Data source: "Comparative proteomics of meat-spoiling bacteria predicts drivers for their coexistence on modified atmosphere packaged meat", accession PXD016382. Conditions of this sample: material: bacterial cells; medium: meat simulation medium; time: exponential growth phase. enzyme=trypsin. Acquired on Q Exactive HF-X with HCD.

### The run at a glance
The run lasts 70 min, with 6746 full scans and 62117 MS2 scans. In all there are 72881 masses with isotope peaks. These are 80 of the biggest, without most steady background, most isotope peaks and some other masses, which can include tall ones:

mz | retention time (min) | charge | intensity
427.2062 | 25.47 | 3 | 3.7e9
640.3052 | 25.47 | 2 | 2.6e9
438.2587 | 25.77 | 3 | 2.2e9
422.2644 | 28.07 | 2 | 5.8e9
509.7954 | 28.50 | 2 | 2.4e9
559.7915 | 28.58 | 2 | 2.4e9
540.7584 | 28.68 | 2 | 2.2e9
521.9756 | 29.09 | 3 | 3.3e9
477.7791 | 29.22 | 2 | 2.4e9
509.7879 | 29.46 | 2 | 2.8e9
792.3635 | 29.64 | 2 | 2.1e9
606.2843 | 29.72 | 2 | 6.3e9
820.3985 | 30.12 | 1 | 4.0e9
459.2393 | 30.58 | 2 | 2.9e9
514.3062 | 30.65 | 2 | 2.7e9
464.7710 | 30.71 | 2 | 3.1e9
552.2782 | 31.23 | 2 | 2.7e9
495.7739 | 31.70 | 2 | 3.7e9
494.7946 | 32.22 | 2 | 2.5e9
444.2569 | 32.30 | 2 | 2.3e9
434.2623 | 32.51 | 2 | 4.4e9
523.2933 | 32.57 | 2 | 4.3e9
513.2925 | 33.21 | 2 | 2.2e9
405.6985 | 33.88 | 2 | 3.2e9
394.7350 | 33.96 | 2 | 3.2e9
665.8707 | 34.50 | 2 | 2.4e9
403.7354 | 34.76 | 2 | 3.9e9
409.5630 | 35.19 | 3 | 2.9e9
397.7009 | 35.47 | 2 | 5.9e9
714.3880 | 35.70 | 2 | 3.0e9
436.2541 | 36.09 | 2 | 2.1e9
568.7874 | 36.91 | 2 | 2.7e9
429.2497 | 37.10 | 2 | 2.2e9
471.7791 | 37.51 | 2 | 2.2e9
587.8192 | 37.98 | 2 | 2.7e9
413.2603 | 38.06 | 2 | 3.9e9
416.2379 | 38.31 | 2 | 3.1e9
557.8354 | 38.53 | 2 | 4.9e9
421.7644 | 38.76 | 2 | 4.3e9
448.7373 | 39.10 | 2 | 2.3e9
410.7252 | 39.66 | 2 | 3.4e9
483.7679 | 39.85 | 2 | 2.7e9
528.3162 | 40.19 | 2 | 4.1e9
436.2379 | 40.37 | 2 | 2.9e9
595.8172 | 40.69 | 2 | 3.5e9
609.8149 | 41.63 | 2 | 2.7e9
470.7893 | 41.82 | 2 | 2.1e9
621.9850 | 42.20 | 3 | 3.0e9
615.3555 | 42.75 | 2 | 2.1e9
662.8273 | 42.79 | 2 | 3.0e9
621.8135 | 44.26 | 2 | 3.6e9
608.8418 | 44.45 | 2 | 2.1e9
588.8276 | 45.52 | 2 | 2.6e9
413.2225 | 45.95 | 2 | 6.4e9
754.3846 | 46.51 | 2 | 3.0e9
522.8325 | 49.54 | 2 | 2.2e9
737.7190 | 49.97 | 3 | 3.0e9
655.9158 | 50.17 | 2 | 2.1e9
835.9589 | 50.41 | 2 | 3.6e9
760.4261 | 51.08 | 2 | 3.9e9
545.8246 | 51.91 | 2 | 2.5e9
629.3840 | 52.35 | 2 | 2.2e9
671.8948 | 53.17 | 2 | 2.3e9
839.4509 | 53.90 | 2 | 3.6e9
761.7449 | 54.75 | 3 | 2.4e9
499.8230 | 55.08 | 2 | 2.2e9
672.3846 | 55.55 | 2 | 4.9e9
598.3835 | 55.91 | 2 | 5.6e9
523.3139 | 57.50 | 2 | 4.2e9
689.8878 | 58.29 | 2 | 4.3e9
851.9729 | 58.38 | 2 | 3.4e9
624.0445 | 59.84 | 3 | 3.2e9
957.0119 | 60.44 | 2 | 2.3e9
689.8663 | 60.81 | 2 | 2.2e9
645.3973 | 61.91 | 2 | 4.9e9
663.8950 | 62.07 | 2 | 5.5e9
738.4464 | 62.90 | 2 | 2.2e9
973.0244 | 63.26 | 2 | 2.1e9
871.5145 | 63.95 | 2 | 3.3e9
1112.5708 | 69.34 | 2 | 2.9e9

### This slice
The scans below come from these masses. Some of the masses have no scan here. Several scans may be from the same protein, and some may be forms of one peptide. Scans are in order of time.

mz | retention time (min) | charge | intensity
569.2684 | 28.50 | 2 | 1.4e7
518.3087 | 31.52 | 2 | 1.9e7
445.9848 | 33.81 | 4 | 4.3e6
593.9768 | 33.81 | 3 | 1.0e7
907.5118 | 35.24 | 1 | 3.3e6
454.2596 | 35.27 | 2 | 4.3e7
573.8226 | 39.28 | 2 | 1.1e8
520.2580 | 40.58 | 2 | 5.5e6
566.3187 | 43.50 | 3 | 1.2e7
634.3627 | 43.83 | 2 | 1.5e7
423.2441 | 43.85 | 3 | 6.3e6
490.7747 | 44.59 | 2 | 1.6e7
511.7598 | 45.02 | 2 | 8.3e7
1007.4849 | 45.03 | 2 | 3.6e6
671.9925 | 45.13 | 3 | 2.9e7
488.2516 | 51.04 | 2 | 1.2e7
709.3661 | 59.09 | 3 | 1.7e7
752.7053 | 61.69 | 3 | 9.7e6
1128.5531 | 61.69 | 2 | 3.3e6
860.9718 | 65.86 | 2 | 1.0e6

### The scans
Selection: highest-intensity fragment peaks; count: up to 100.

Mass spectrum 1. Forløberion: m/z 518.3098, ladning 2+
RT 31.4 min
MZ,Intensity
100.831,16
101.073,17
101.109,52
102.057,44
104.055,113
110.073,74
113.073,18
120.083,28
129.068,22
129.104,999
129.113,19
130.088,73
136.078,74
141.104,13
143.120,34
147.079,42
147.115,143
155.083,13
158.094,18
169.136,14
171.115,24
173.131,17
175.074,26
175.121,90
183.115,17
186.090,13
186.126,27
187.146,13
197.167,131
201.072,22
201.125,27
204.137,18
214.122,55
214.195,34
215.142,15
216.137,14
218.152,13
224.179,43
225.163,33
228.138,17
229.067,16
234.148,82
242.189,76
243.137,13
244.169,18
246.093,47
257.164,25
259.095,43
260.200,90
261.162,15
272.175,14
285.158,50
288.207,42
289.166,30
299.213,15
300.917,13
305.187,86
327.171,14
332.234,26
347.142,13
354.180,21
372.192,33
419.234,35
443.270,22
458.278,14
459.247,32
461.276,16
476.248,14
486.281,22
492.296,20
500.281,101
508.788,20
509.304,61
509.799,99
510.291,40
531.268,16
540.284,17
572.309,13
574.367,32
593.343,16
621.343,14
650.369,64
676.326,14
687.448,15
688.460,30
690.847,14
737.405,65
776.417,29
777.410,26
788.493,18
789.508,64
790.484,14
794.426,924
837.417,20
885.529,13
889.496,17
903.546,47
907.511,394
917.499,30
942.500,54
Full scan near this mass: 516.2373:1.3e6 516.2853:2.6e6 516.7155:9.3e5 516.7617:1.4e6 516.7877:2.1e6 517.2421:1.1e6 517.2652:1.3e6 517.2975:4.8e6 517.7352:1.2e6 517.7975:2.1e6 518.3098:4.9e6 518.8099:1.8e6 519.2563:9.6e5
Peptide call: KIGSGTFVAR, secure, 99%
Source protein: GntR family transcriptional regulator (CKN69_00280, A0A2R7ZXQ3)
Annotation: 175.121 -> y1, 492.296 -> y4, 593.343 -> y5, 650.369 -> y6, 737.405 -> y7, 794.426 -> y8, 907.511 -> y9, 242.189 -> b2, 299.213 -> b3, 443.270 -> b5, 158.094 -> y1-NH3, 776.417 -> y8-H2O, 777.410 -> y8-NH3, 889.496 -> y9-H2O, 224.179 -> b2-H2O, 225.163 -> b2-NH3, 101.109 -> a1, 214.195 -> a2, 509.304 -> parent-H2O++, 509.799 -> parent-NH3++, 419.234 -> internal TFVA, 120.083 -> F immonium
Probably co-isolated: MNTLLEGKK (2+, m/z 517.30): 147.115 -> y1, 246.093 -> b2, 332.234 -> y3, 347.142 -> b3, 461.276 -> y4, 574.367 -> y5, 687.448 -> y6, 788.493 -> y7

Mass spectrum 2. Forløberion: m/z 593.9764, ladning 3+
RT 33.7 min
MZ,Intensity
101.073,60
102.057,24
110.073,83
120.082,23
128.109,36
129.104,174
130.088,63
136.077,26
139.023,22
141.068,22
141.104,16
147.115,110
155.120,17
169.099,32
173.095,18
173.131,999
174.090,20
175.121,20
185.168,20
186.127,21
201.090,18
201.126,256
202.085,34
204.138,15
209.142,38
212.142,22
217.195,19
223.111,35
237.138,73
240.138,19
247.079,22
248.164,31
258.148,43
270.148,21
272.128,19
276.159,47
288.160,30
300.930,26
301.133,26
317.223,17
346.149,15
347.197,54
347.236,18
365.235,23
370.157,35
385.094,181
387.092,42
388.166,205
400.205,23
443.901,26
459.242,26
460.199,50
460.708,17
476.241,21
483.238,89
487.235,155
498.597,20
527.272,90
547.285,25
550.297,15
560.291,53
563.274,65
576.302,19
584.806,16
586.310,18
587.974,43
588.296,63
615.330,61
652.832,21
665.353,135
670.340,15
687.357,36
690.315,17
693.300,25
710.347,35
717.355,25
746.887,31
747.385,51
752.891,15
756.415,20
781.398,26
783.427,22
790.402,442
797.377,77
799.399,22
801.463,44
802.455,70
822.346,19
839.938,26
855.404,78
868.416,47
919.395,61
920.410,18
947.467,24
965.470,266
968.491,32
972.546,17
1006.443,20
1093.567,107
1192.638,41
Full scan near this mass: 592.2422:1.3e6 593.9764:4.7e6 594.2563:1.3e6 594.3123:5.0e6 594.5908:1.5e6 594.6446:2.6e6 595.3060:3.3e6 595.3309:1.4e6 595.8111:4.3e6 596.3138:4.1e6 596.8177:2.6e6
Peptide call: TVSYHVKPASFSEAEK, secure, 99%
Source protein: GntR family transcriptional regulator (CKN69_00280, A0A2R7ZXQ3)
Annotation: 147.115 -> y1, 276.159 -> y2, 347.197 -> y3, 476.241 -> y4, 563.274 -> y5, 710.347 -> y6, 797.377 -> y7, 868.416 -> y8, 965.470 -> y9, 483.238 -> y9++, 1093.567 -> y10, 547.285 -> y10++, 1192.638 -> y11, 665.353 -> y12++, 746.887 -> y13++, 790.402 -> y14++, 527.272 -> y14+++, 839.938 -> y15++, 560.291 -> y15+++, 201.126 -> b2, 288.160 -> b3, 687.357 -> b6, 752.891 -> b14++, 129.104 -> y1-H2O, 130.088 -> y1-NH3, 258.148 -> y2-H2O, 947.467 -> y9-H2O, 781.398 -> y14-H2O++, 270.148 -> b3-H2O, 173.131 -> a2, 587.974 -> parent-H2O+++, 588.296 -> parent-NH3+++, 141.104 -> internal PA-CO, 169.099 -> internal PA, 173.095 -> internal EA-CO, 201.090 -> internal EA, 209.142 -> internal HV-CO, 237.138 -> internal HV, 301.133 -> internal YH, 365.235 -> internal HVK, 370.157 -> internal SYH-H2O, 388.166 -> internal SYH, 400.205 -> internal YHV, 487.235 -> internal VSYH, 102.057 -> E immonium, 110.073 -> H immonium, 120.082 -> F immonium, 136.077 -> Y immonium, 747.385 -> y13++ 13C

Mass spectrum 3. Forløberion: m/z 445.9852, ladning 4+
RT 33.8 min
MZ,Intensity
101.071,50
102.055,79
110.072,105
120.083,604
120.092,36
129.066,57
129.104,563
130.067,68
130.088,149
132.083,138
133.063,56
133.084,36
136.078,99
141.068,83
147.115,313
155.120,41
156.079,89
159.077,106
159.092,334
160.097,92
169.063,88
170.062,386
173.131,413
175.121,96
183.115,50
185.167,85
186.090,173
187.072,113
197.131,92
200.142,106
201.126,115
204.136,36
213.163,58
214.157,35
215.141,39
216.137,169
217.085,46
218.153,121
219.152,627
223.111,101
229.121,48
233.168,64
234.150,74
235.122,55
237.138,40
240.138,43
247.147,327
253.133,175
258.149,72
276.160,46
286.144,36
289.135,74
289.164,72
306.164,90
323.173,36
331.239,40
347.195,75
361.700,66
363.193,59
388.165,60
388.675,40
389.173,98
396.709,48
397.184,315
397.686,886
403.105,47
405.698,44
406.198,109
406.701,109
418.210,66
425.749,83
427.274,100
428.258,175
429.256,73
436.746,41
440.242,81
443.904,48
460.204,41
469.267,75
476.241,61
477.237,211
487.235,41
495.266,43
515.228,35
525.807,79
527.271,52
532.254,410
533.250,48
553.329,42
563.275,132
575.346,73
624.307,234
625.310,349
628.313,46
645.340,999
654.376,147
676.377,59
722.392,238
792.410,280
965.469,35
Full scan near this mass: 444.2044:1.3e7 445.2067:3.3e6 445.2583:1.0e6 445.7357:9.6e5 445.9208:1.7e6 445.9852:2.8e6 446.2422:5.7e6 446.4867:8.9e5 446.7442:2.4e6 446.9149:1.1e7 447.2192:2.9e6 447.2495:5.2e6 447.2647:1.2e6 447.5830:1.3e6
Peptide call: TVSYHVKPASFSEAEK isolated at M+1, secure, 98%
Source protein: GntR family transcriptional regulator (CKN69_00280, A0A2R7ZXQ3)
Annotation: 147.115 -> y1, 276.160 -> y2, 347.195 -> y3, 476.241 -> y4, 563.275 -> y5, 965.469 -> y9, 443.904 -> y12+++, 527.271 -> y14+++, 201.126 -> b2, 129.104 -> y1-H2O, 130.088 -> y1-NH3, 258.149 -> y2-H2O, 183.115 -> b2-H2O, 173.131 -> a2, 102.055 -> E immonium, 110.072 -> H immonium, 120.083 -> F immonium, 136.078 -> Y immonium

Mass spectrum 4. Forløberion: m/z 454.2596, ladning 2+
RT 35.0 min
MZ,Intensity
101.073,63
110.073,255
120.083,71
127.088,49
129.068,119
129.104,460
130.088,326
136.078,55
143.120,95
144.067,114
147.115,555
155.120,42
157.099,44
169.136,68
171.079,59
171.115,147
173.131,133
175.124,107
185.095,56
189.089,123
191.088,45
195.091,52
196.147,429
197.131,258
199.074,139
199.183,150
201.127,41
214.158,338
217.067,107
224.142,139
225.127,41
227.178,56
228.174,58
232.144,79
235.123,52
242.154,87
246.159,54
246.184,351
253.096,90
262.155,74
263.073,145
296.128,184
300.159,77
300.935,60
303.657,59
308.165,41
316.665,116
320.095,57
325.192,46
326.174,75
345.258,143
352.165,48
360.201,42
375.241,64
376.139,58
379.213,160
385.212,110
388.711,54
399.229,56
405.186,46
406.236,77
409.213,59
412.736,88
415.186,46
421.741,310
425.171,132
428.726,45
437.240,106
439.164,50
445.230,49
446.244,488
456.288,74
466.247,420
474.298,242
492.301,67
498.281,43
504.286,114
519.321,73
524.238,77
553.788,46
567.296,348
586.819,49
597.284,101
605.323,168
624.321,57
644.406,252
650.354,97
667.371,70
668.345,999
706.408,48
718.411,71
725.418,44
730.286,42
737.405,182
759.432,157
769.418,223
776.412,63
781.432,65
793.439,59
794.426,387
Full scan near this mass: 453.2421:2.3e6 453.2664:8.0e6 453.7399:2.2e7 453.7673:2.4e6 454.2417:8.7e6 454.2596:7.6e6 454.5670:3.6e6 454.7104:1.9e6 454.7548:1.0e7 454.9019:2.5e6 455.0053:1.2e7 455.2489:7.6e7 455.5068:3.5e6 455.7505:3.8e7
Relative to scan 1, the neutral mass is about 128.10 Da lighter. The peaks in common include scan 1's y1, y4, y7 and y8. Moved by the same mass: scan 1's b3 to 171.115 (b2 here).
Peptide call: IGSGTFVAR, probable, 90%
Source protein: GntR family transcriptional regulator (CKN69_00280, A0A2R7ZXQ3)
Annotation: 175.124 -> y1, 246.159 -> y2, 492.301 -> y4, 737.405 -> y7, 794.426 -> y8, 171.115 -> b2, 360.201 -> y7-H2O++, 776.412 -> y8-H2O, 388.711 -> y8-H2O++, 143.120 -> a2, 120.083 -> F immonium
Probably co-isolated: M[Oxidation]DGIEVVK (2+, m/z 453.74): 147.115 -> y1, 246.184 -> y2, 263.073 -> b2, 320.095 -> b3, 474.298 -> y4, 644.406 -> y6, 759.432 -> y7

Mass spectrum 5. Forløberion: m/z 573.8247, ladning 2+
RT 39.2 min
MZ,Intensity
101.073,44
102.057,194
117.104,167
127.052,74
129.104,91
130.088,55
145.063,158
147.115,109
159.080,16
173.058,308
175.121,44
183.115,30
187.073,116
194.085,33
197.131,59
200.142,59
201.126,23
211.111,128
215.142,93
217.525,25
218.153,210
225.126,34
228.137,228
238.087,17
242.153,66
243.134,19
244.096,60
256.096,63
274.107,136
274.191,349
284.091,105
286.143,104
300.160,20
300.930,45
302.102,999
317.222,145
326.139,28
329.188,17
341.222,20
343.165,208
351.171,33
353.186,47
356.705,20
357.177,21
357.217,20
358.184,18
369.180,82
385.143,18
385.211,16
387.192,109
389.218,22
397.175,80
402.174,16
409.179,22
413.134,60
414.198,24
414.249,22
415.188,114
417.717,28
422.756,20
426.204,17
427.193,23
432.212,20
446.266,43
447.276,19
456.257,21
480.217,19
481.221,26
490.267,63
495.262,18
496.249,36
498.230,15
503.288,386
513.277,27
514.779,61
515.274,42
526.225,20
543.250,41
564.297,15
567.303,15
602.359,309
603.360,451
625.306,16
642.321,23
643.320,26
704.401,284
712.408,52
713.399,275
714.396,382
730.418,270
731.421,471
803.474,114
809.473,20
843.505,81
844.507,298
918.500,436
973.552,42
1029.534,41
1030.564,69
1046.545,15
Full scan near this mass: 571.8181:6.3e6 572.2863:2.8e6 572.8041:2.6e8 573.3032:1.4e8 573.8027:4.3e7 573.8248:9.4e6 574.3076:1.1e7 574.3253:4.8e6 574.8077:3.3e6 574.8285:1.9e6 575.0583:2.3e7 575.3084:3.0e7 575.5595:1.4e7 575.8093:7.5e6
Peptide call: VQDVTITDVR isolated at M+1, secure, 99%
Source protein: Ribosome-binding factor A (rbfA, A0A2R8A0H9)
Annotation: 175.121 -> y1, 274.191 -> y2, 389.218 -> y3, 490.267 -> y4, 704.401 -> y6, 803.474 -> y7, 918.500 -> y8, 228.137 -> b2, 343.165 -> b3, 1029.534 -> y9-NH3, 514.779 -> y9-H2O++, 515.274 -> y9-NH3++, 211.111 -> b2-NH3, 326.139 -> b3-NH3, 200.142 -> a2, 101.073 -> Q immonium

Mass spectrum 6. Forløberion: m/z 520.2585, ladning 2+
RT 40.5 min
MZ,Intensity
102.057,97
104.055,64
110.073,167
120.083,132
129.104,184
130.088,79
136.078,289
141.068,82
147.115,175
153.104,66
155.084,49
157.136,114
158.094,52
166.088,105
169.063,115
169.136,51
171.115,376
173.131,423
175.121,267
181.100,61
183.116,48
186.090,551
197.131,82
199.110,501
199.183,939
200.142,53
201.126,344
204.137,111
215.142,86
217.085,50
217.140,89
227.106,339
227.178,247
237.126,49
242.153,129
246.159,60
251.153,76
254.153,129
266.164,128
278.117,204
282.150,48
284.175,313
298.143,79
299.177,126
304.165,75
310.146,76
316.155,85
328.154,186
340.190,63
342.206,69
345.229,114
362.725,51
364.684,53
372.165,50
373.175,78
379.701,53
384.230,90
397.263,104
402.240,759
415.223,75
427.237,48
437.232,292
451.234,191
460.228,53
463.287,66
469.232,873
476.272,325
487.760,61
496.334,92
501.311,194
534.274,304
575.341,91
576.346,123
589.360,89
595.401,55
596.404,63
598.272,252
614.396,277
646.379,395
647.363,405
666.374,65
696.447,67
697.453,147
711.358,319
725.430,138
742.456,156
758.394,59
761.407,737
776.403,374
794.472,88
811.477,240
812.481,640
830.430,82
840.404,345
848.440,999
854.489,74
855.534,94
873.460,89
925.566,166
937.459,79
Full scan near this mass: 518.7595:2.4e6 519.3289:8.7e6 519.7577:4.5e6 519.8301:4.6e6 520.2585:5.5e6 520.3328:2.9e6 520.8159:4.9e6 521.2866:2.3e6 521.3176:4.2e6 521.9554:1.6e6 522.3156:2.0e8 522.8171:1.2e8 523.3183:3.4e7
Peptide call: TPEIM[Oxidation]FER isolated at M+1, secure, 99%
Source protein: Ribosome-binding factor A (rbfA, A0A2R8A0H9)
Annotation: 175.121 -> y1, 304.165 -> y2, 451.234 -> y3, 598.272 -> y4, 711.358 -> y5, 840.404 -> y6, 937.459 -> y7, 469.232 -> y7++, 199.110 -> b2, 328.154 -> b3, 158.094 -> y1-NH3, 534.274 -> y4-CH4SO, 647.363 -> y5-CH4SO, 776.403 -> y6-CH4SO, 873.460 -> y7-CH4SO, 437.232 -> y7-CH4SO++, 460.228 -> y7-H2O++, 181.100 -> b2-H2O, 310.146 -> b3-H2O, 171.115 -> a2, 487.760 -> parent-CH4SO++, 340.190 -> internal PEI, 102.057 -> E immonium, 104.055 -> M immonium, 120.083 -> F immonium

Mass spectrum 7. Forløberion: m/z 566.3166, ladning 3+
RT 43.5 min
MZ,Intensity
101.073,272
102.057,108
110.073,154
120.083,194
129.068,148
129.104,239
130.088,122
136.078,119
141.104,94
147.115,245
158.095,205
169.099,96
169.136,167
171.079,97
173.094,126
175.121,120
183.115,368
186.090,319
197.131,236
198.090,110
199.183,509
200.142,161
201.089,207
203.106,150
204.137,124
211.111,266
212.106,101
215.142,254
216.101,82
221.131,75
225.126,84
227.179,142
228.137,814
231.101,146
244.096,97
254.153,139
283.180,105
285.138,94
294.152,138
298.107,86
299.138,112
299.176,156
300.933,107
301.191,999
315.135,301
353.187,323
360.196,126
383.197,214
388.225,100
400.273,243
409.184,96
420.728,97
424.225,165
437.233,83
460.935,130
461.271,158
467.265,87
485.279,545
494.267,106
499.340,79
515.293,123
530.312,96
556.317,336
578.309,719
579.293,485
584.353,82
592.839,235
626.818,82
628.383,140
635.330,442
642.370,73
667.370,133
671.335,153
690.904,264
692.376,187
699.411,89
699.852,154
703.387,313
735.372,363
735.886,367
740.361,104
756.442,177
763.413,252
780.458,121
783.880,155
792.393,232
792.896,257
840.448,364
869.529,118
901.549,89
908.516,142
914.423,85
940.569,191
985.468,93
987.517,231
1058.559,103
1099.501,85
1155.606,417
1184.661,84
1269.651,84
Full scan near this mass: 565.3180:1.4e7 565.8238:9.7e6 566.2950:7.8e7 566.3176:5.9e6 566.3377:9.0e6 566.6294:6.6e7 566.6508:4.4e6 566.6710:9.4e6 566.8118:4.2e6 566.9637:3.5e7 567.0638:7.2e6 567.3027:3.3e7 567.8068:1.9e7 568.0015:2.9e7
Peptide call: GASTPVYIQIHNQIR, probable, 90%
Source protein: GntR family transcriptional regulator (CKN69_00280, A0A2R7ZXQ3)
Annotation: 175.121 -> y1, 530.312 -> y4, 667.370 -> y5, 780.458 -> y6, 908.516 -> y7, 1184.661 -> y9, 592.839 -> y9++, 642.370 -> y10++, 690.904 -> y11++, 129.068 -> b2, 216.101 -> b3, 158.095 -> y1-NH3, 198.090 -> b3-H2O, 299.138 -> b4-H2O, 101.073 -> a2, 110.073 -> H immonium, 136.078 -> Y immonium
Probably co-isolated: INAENPAFHFAPSPGK (3+, m/z 566.29): 147.115 -> y1, 204.137 -> y2, 228.137 -> b2, 299.176 -> b3, 301.191 -> y3, 388.225 -> y4, 485.279 -> y5, 556.317 -> y6, 703.387 -> y7, 840.448 -> y8, 987.517 -> y9, 1058.559 -> y10, 1155.606 -> y11, 1269.651 -> y12

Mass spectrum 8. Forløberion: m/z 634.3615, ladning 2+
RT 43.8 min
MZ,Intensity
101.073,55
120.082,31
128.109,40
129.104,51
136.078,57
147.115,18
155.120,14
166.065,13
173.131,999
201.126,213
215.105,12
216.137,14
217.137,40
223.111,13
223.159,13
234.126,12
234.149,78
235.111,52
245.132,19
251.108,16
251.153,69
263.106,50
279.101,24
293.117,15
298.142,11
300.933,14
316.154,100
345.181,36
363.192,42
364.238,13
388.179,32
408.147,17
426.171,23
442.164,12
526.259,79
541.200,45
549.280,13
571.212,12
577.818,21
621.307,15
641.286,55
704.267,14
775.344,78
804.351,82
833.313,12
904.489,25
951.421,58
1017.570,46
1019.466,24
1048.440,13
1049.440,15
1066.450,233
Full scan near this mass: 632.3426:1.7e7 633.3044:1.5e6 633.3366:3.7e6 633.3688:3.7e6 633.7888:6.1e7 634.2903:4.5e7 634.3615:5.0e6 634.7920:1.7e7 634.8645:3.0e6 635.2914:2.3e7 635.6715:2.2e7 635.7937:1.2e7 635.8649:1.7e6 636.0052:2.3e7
Peptide call: LHLEEATSVLR, probable, 90%
Source protein: GntR family transcriptional regulator (CKN69_00280, A0A2R7ZXQ3)
Annotation: 904.489 -> y8, 1017.570 -> y9, 577.818 -> y10++, 251.153 -> b2, 364.238 -> b3, 223.159 -> a2
Probably co-isolated: TVDFYDYESK (2+, m/z 633.79): 147.115 -> y1, 201.126 -> b2, 234.149 -> y2, 316.154 -> b3, 363.192 -> y3, 526.259 -> y4, 641.286 -> y5, 804.351 -> y6, 951.421 -> y7, 1066.450 -> y8

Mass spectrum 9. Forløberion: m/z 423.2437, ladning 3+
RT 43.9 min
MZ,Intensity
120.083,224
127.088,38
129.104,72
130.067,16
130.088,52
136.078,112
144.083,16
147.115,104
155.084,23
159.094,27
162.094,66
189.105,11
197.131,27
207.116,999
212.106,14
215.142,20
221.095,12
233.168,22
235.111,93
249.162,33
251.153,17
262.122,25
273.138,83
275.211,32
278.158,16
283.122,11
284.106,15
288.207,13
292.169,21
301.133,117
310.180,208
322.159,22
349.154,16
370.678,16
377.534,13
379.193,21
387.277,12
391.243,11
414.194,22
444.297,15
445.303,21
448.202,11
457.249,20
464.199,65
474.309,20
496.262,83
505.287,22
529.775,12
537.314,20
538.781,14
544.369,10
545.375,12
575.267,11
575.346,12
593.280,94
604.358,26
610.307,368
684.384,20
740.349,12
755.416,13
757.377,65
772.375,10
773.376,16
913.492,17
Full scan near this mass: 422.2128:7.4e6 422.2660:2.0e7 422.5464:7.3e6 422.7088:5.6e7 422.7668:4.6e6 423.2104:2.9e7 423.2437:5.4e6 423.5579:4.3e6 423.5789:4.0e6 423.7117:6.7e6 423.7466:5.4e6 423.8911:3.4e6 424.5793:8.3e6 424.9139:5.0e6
Peptide call: LHLEEATSVLR, probable, 90%
Source protein: GntR family transcriptional regulator (CKN69_00280, A0A2R7ZXQ3)
Annotation: 288.207 -> y2, 387.277 -> y3, 474.309 -> y4, 251.153 -> b2

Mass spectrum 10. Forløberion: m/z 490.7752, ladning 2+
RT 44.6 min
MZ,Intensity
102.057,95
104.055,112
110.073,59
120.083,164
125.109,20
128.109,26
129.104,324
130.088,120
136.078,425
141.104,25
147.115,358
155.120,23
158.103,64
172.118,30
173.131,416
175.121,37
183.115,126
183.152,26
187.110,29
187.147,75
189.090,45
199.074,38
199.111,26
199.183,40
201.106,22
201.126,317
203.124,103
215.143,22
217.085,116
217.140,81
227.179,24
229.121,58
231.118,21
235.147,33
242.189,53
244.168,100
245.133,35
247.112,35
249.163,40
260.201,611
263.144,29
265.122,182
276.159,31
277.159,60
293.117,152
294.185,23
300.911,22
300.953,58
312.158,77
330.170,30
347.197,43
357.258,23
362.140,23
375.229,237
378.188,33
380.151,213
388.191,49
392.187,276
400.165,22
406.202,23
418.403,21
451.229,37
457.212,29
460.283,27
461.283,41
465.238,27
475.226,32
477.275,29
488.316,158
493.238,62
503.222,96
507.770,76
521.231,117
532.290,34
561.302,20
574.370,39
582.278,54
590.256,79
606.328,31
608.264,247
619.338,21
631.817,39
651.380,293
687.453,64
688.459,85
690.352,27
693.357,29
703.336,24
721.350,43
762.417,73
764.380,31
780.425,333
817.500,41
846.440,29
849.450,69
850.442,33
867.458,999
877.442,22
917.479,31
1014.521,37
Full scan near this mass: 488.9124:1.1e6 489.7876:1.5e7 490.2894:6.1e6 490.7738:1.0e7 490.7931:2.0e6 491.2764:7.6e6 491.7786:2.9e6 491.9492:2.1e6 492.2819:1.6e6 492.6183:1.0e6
Peptide call: ISEYLDIK, secure, 99%
Source protein: GntR family transcriptional regulator (CKN69_00280, A0A2R7ZXQ3)
Annotation: 147.115 -> y1, 260.201 -> y2, 375.229 -> y3, 488.316 -> y4, 651.380 -> y5, 780.425 -> y6, 867.458 -> y7, 201.126 -> b2, 330.170 -> b3, 493.238 -> b4, 606.328 -> b5, 721.350 -> b6, 129.104 -> y1-H2O, 130.088 -> y1-NH3, 242.189 -> y2-H2O, 762.417 -> y6-H2O, 849.450 -> y7-H2O, 183.115 -> b2-H2O, 312.158 -> b3-H2O, 475.226 -> b4-H2O, 703.336 -> b6-H2O, 173.131 -> a2, 465.238 -> a4, 693.357 -> a6, 189.090 -> internal SE-CO, 199.074 -> internal SE-H2O, 217.085 -> internal SE, 229.121 -> internal LD, 249.163 -> internal YL-CO, 265.122 -> internal EY-CO, 277.159 -> internal YL, 293.117 -> internal EY, 362.140 -> internal SEY-H2O, 380.151 -> internal SEY, 388.191 -> internal EYL-H2O, 392.187 -> internal YLD, 406.202 -> internal EYL, 521.231 -> internal EYLD, 102.057 -> E immonium, 136.078 -> Y immonium

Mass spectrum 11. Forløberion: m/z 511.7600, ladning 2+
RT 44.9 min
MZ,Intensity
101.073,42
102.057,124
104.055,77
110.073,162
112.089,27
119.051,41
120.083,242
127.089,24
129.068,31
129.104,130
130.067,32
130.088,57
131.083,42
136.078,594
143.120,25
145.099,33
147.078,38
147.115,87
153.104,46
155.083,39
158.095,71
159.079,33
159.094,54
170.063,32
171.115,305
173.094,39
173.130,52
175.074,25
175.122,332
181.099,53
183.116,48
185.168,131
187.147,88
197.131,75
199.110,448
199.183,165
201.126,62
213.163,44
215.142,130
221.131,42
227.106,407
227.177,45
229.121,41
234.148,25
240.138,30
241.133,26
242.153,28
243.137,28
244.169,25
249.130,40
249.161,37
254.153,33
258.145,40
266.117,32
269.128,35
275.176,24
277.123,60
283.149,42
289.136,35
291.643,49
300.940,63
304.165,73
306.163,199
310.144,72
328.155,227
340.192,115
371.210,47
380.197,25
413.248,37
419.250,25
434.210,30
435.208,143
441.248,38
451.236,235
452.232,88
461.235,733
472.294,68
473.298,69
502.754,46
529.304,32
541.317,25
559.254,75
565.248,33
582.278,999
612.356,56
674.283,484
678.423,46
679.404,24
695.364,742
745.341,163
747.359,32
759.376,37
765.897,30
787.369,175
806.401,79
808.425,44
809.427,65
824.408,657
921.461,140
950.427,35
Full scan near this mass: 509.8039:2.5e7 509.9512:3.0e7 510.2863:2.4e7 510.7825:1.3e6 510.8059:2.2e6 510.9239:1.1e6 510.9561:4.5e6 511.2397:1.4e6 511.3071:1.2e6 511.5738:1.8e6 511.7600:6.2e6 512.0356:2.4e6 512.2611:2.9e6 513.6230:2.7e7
Peptide call: TPEIMFER, secure, 99%
Source protein: Ribosome-binding factor A (rbfA, A0A2R8A0H9)
Annotation: 175.122 -> y1, 304.165 -> y2, 451.236 -> y3, 582.278 -> y4, 291.643 -> y4++, 695.364 -> y5, 824.408 -> y6, 921.461 -> y7, 461.235 -> y7++, 199.110 -> b2, 328.155 -> b3, 158.095 -> y1-NH3, 434.210 -> y3-NH3, 565.248 -> y4-NH3, 806.401 -> y6-H2O, 452.232 -> y7-H2O++, 181.099 -> b2-H2O, 310.144 -> b3-H2O, 171.115 -> a2, 502.754 -> parent-H2O++, 215.142 -> internal EI-CO, 227.106 -> internal PE, 243.137 -> internal EI, 277.123 -> internal FE, 340.192 -> internal PEI, 102.057 -> E immonium, 104.055 -> M immonium, 112.089 -> R-NH3 immonium, 120.083 -> F immonium

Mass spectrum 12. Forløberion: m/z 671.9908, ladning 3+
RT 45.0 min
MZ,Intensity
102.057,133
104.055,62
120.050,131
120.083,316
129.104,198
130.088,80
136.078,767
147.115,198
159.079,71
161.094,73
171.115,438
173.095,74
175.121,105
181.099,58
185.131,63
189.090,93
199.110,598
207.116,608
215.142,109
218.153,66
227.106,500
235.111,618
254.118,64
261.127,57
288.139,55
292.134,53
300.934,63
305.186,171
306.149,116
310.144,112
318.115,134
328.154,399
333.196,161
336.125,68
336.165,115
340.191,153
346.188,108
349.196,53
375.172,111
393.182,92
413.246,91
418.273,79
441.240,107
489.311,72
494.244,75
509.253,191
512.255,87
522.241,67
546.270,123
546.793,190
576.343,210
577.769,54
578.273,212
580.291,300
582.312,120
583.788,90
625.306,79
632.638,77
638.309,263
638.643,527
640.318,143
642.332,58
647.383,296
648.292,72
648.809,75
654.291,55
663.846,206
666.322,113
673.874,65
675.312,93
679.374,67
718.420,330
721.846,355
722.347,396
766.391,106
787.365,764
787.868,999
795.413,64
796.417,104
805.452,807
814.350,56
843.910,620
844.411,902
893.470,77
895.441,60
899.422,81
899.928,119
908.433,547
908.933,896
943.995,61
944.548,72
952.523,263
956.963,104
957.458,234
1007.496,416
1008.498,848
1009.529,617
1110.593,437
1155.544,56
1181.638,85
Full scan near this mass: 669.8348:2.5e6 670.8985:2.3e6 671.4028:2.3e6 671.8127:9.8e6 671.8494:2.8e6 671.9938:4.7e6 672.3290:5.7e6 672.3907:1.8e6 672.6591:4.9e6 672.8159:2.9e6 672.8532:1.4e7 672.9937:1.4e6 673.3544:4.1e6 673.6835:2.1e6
Against scan 11, this peptide measures about 991.45 Da heavier. Recurring here: scan 11's b2, b3 and y1. Moved by the same mass, divided by the ion's charge: scan 11's y4++ to 787.365 (y13++ here), y7++ to 956.963 (y16++ here).
Peptide call: TPEIMFERDESVAYGNR, secure, 99%
Source protein: Ribosome-binding factor A (rbfA, A0A2R8A0H9)
Annotation: 175.121 -> y1, 346.188 -> y3, 509.253 -> y4, 580.291 -> y5, 766.391 -> y7, 895.441 -> y8, 583.788 -> y10++, 721.846 -> y12++, 787.365 -> y13++, 843.910 -> y14++, 908.433 -> y15++, 956.963 -> y16++, 638.309 -> y16+++, 199.110 -> b2, 328.154 -> b3, 441.240 -> b4, 899.422 -> y15-H2O++, 181.099 -> b2-H2O, 310.144 -> b3-H2O, 494.244 -> b8-NH3++, 171.115 -> a2, 413.246 -> a4, 666.322 -> parent-NH3+++, 292.134 -> internal AYG, 340.191 -> internal PEI, 102.057 -> E immonium, 104.055 -> M immonium, 120.083 -> F immonium, 136.078 -> Y immonium, 638.643 -> y16+++ 13C, 722.347 -> y12++ 13C, 787.868 -> y13++ 13C, 844.411 -> y14++ 13C, 899.928 -> y15-H2O++ 13C, 908.933 -> y15++ 13C, 957.458 -> y16++ 13C

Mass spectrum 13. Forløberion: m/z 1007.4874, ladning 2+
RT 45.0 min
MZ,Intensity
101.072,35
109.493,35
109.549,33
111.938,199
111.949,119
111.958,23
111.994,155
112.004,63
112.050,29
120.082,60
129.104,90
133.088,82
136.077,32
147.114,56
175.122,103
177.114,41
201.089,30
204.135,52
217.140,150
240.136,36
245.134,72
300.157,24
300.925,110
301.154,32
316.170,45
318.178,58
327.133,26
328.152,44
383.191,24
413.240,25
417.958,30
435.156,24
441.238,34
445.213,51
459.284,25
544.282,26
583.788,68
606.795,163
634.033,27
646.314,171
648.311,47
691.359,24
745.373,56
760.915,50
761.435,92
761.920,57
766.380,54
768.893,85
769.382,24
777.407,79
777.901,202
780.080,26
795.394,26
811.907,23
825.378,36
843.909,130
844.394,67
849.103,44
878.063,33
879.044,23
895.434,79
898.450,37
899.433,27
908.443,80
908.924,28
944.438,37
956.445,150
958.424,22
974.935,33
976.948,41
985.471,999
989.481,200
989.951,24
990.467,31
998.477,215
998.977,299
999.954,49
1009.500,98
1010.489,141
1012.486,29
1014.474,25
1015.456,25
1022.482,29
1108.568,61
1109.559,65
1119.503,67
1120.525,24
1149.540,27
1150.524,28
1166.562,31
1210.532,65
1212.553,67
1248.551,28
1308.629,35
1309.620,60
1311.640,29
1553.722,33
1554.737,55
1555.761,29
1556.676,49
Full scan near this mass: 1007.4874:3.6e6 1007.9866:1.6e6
Same neutral mass as scan 12, at another charge and at about the same time. Shared peaks include scan 12's b3, b4, y1, y7, y8, y10++, y14++ and y15++.
Peptide call: TPEIMFERDESVAYGNR, probable, 90%
Source protein: Ribosome-binding factor A (rbfA, A0A2R8A0H9)
Annotation: 175.122 -> y1, 766.380 -> y7, 895.434 -> y8, 1166.562 -> y10, 583.788 -> y10++, 648.311 -> y11++, 843.909 -> y14++, 908.443 -> y15++, 328.152 -> b3, 441.238 -> b4, 1119.503 -> b9, 1248.551 -> b10, 1149.540 -> y10-NH3, 1556.676 -> y13-NH3, 899.433 -> y15-H2O++, 300.157 -> a3, 413.240 -> a4, 998.477 -> parent-H2O++, 998.977 -> parent-NH3++, 120.082 -> F immonium, 136.077 -> Y immonium

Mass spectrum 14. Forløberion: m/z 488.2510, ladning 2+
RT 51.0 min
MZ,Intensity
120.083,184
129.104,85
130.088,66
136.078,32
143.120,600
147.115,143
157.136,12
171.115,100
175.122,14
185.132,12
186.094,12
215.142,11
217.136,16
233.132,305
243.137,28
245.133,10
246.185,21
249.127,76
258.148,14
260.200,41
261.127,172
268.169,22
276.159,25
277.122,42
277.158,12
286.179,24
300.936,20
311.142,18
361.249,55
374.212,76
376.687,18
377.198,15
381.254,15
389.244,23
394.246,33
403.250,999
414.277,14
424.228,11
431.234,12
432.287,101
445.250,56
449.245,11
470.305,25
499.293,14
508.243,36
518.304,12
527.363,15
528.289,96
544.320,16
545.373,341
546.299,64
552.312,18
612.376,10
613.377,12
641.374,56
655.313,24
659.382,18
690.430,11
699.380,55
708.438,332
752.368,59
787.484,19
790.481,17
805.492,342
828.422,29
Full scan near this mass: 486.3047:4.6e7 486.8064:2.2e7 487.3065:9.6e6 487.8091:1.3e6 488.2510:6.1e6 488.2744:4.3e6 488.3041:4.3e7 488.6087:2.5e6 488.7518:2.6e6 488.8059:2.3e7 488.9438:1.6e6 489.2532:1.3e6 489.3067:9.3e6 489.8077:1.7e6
Peptide call: FEFYLEK, probable, 90%
Source protein: GntR family transcriptional regulator (CKN69_00280, A0A2R7ZXQ3)
Annotation: 147.115 -> y1, 276.159 -> y2, 389.244 -> y3, 552.312 -> y4, 699.380 -> y5, 828.422 -> y6, 277.122 -> b2, 129.104 -> y1-H2O, 130.088 -> y1-NH3, 258.148 -> y2-H2O, 249.127 -> a2, 120.083 -> F immonium, 136.078 -> Y immonium
Probably co-isolated: GIPYLATIK (2+, m/z 488.30): 171.115 -> b2, 260.200 -> y2, 268.169 -> b3, 361.249 -> y3, 431.234 -> b4, 432.287 -> y4, 544.320 -> b5, 545.373 -> y5, 708.438 -> y6, 805.492 -> y7

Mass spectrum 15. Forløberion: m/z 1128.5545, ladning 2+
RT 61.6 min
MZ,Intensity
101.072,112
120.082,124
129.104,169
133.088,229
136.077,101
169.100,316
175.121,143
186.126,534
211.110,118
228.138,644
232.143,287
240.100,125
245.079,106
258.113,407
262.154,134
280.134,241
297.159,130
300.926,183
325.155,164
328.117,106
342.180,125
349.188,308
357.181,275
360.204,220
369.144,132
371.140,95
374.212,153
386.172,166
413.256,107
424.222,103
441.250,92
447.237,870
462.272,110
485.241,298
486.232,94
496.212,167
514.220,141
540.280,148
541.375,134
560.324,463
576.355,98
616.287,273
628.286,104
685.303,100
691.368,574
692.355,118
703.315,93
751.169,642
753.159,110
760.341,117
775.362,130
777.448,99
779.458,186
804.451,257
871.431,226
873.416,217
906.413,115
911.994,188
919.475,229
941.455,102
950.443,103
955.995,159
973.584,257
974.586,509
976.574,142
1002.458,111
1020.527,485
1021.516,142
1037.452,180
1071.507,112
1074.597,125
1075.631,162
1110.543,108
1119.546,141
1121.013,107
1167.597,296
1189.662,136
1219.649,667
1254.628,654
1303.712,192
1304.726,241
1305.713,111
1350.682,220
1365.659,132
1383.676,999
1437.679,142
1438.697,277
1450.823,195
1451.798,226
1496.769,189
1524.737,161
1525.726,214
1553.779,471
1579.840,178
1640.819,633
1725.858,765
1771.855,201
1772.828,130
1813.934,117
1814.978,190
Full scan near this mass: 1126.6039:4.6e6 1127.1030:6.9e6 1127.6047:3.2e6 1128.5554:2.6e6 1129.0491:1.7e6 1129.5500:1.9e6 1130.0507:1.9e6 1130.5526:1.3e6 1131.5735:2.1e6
Peptide call: VQEQMSGIESFTDIMLSQGR, secure, 99%
Source protein: GntR family transcriptional regulator (CKN69_00280, A0A2R7ZXQ3)
Annotation: 175.121 -> y1, 232.143 -> y2, 360.204 -> y3, 447.237 -> y4, 560.324 -> y5, 691.368 -> y6, 804.451 -> y7, 919.475 -> y8, 1020.527 -> y9, 1167.597 -> y10, 1254.628 -> y11, 1383.676 -> y12, 1496.769 -> y13, 1553.779 -> y14, 1640.819 -> y15, 1771.855 -> y16, 228.138 -> b2, 357.181 -> b3, 485.241 -> b4, 616.287 -> b5, 703.315 -> b6, 760.341 -> b7, 873.416 -> b8, 1002.458 -> b9, 1365.659 -> y12-H2O, 941.455 -> y17-H2O++, 211.110 -> b2-NH3, 685.303 -> b6-H2O, 1119.546 -> parent-H2O++, 240.100 -> internal QE-H2O, 258.113 -> internal QE, 386.172 -> internal QEQ, 101.072 -> Q immonium, 120.082 -> F immonium

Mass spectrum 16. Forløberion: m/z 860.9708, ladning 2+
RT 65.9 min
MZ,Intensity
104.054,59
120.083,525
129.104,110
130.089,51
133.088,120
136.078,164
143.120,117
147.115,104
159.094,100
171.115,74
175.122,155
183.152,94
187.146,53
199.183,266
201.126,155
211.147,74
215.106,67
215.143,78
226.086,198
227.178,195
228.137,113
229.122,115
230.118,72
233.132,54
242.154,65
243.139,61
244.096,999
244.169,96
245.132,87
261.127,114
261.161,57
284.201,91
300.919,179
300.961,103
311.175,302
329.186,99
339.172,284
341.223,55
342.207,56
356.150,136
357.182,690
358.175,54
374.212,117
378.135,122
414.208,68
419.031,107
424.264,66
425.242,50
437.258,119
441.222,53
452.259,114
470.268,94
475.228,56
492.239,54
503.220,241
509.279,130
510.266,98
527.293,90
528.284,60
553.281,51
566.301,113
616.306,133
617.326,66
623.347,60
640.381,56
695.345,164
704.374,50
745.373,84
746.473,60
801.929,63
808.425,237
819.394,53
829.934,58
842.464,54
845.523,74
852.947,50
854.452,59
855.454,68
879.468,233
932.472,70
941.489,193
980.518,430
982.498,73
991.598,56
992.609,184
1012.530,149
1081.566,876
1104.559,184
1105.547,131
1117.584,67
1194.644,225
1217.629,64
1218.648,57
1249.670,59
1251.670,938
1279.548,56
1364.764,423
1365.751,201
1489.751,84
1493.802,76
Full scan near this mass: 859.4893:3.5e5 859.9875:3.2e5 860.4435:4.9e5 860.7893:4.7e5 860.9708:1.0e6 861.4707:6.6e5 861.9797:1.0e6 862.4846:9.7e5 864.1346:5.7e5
Peptide call: ENILGLTTAIEEYVR, secure, 99%
Source protein: DgaE family pyridoxal phosphate-dependent ammonia lyase (MX635_09580, A0AAW8RAE8)
Annotation: 175.122 -> y1, 437.258 -> y3, 566.301 -> y4, 695.345 -> y5, 808.425 -> y6, 879.468 -> y7, 980.518 -> y8, 1081.566 -> y9, 1194.644 -> y10, 1251.670 -> y11, 1364.764 -> y12, 244.096 -> b2, 357.182 -> b3, 470.268 -> b4, 527.293 -> b5, 640.381 -> b6, 842.464 -> b8, 226.086 -> b2-H2O, 339.172 -> b3-H2O, 452.259 -> b4-H2O, 509.279 -> b5-H2O, 510.266 -> b5-NH3, 623.347 -> b6-NH3, 329.186 -> a3, 143.120 -> internal LG-CO, 171.115 -> internal LG, 187.146 -> internal LT-CO, 199.183 -> internal IL-CO, 215.143 -> internal LT, 227.178 -> internal IL, 228.137 -> internal NI, 243.139 -> internal IE, 284.201 -> internal ILG, 341.223 -> internal NIL, 136.078 -> Y immonium

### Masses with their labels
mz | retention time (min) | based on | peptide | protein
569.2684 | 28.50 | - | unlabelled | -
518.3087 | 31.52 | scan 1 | KIGSGTFVAR | GntR family transcriptional regulator (A0A2R7ZXQ3)
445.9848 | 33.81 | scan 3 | TVSYHVKPASFSEAEK isolated at M+1 | GntR family transcriptional regulator (A0A2R7ZXQ3)
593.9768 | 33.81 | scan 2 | TVSYHVKPASFSEAEK | GntR family transcriptional regulator (A0A2R7ZXQ3)
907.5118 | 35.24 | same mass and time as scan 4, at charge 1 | IGSGTFVAR | GntR family transcriptional regulator (A0A2R7ZXQ3)
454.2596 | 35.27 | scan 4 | IGSGTFVAR | GntR family transcriptional regulator (A0A2R7ZXQ3)
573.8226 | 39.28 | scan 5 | VQDVTITDVR isolated at M+1 | rbfA
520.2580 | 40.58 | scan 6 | TPEIM[Oxidation]FER isolated at M+1 | rbfA
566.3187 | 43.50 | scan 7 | GASTPVYIQIHNQIR | GntR family transcriptional regulator (A0A2R7ZXQ3)
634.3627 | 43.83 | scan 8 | LHLEEATSVLR | GntR family transcriptional regulator (A0A2R7ZXQ3)
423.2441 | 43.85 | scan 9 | LHLEEATSVLR | GntR family transcriptional regulator (A0A2R7ZXQ3)
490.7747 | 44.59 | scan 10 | ISEYLDIK | GntR family transcriptional regulator (A0A2R7ZXQ3)
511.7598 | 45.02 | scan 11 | TPEIMFER | rbfA
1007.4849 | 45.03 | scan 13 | TPEIMFERDESVAYGNR | rbfA
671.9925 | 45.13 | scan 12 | TPEIMFERDESVAYGNR | rbfA
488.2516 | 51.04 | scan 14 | FEFYLEK | GntR family transcriptional regulator (A0A2R7ZXQ3)
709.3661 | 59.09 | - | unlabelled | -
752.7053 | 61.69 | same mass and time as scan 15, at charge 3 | VQEQMSGIESFTDIMLSQGR | GntR family transcriptional regulator (A0A2R7ZXQ3)
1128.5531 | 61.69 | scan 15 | VQEQMSGIESFTDIMLSQGR | GntR family transcriptional regulator (A0A2R7ZXQ3)
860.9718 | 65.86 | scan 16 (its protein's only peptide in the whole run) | ENILGLTTAIEEYVR | DgaE family pyridoxal phosphate-dependent ammonia lyase (A0AAW8RAE8) (rests on one peptide)

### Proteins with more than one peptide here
- Scans 1, 2, 3, 4, 7, 8, 9, 10, 14 and 15: 8 peptides of GntR family transcriptional regulator (CKN69_00280, A0A2R7ZXQ3). These scans cover residues 2-16, 63-72, 75-94, 100-126, 190-197 and 229-235 of its 237 residues.
- Scans 5, 6, 11, 12 and 13: 3 peptides of Ribosome-binding factor A (rbfA, A0A2R8A0H9). These scans cover residues 30-39 and 88-104 of its 115 residues.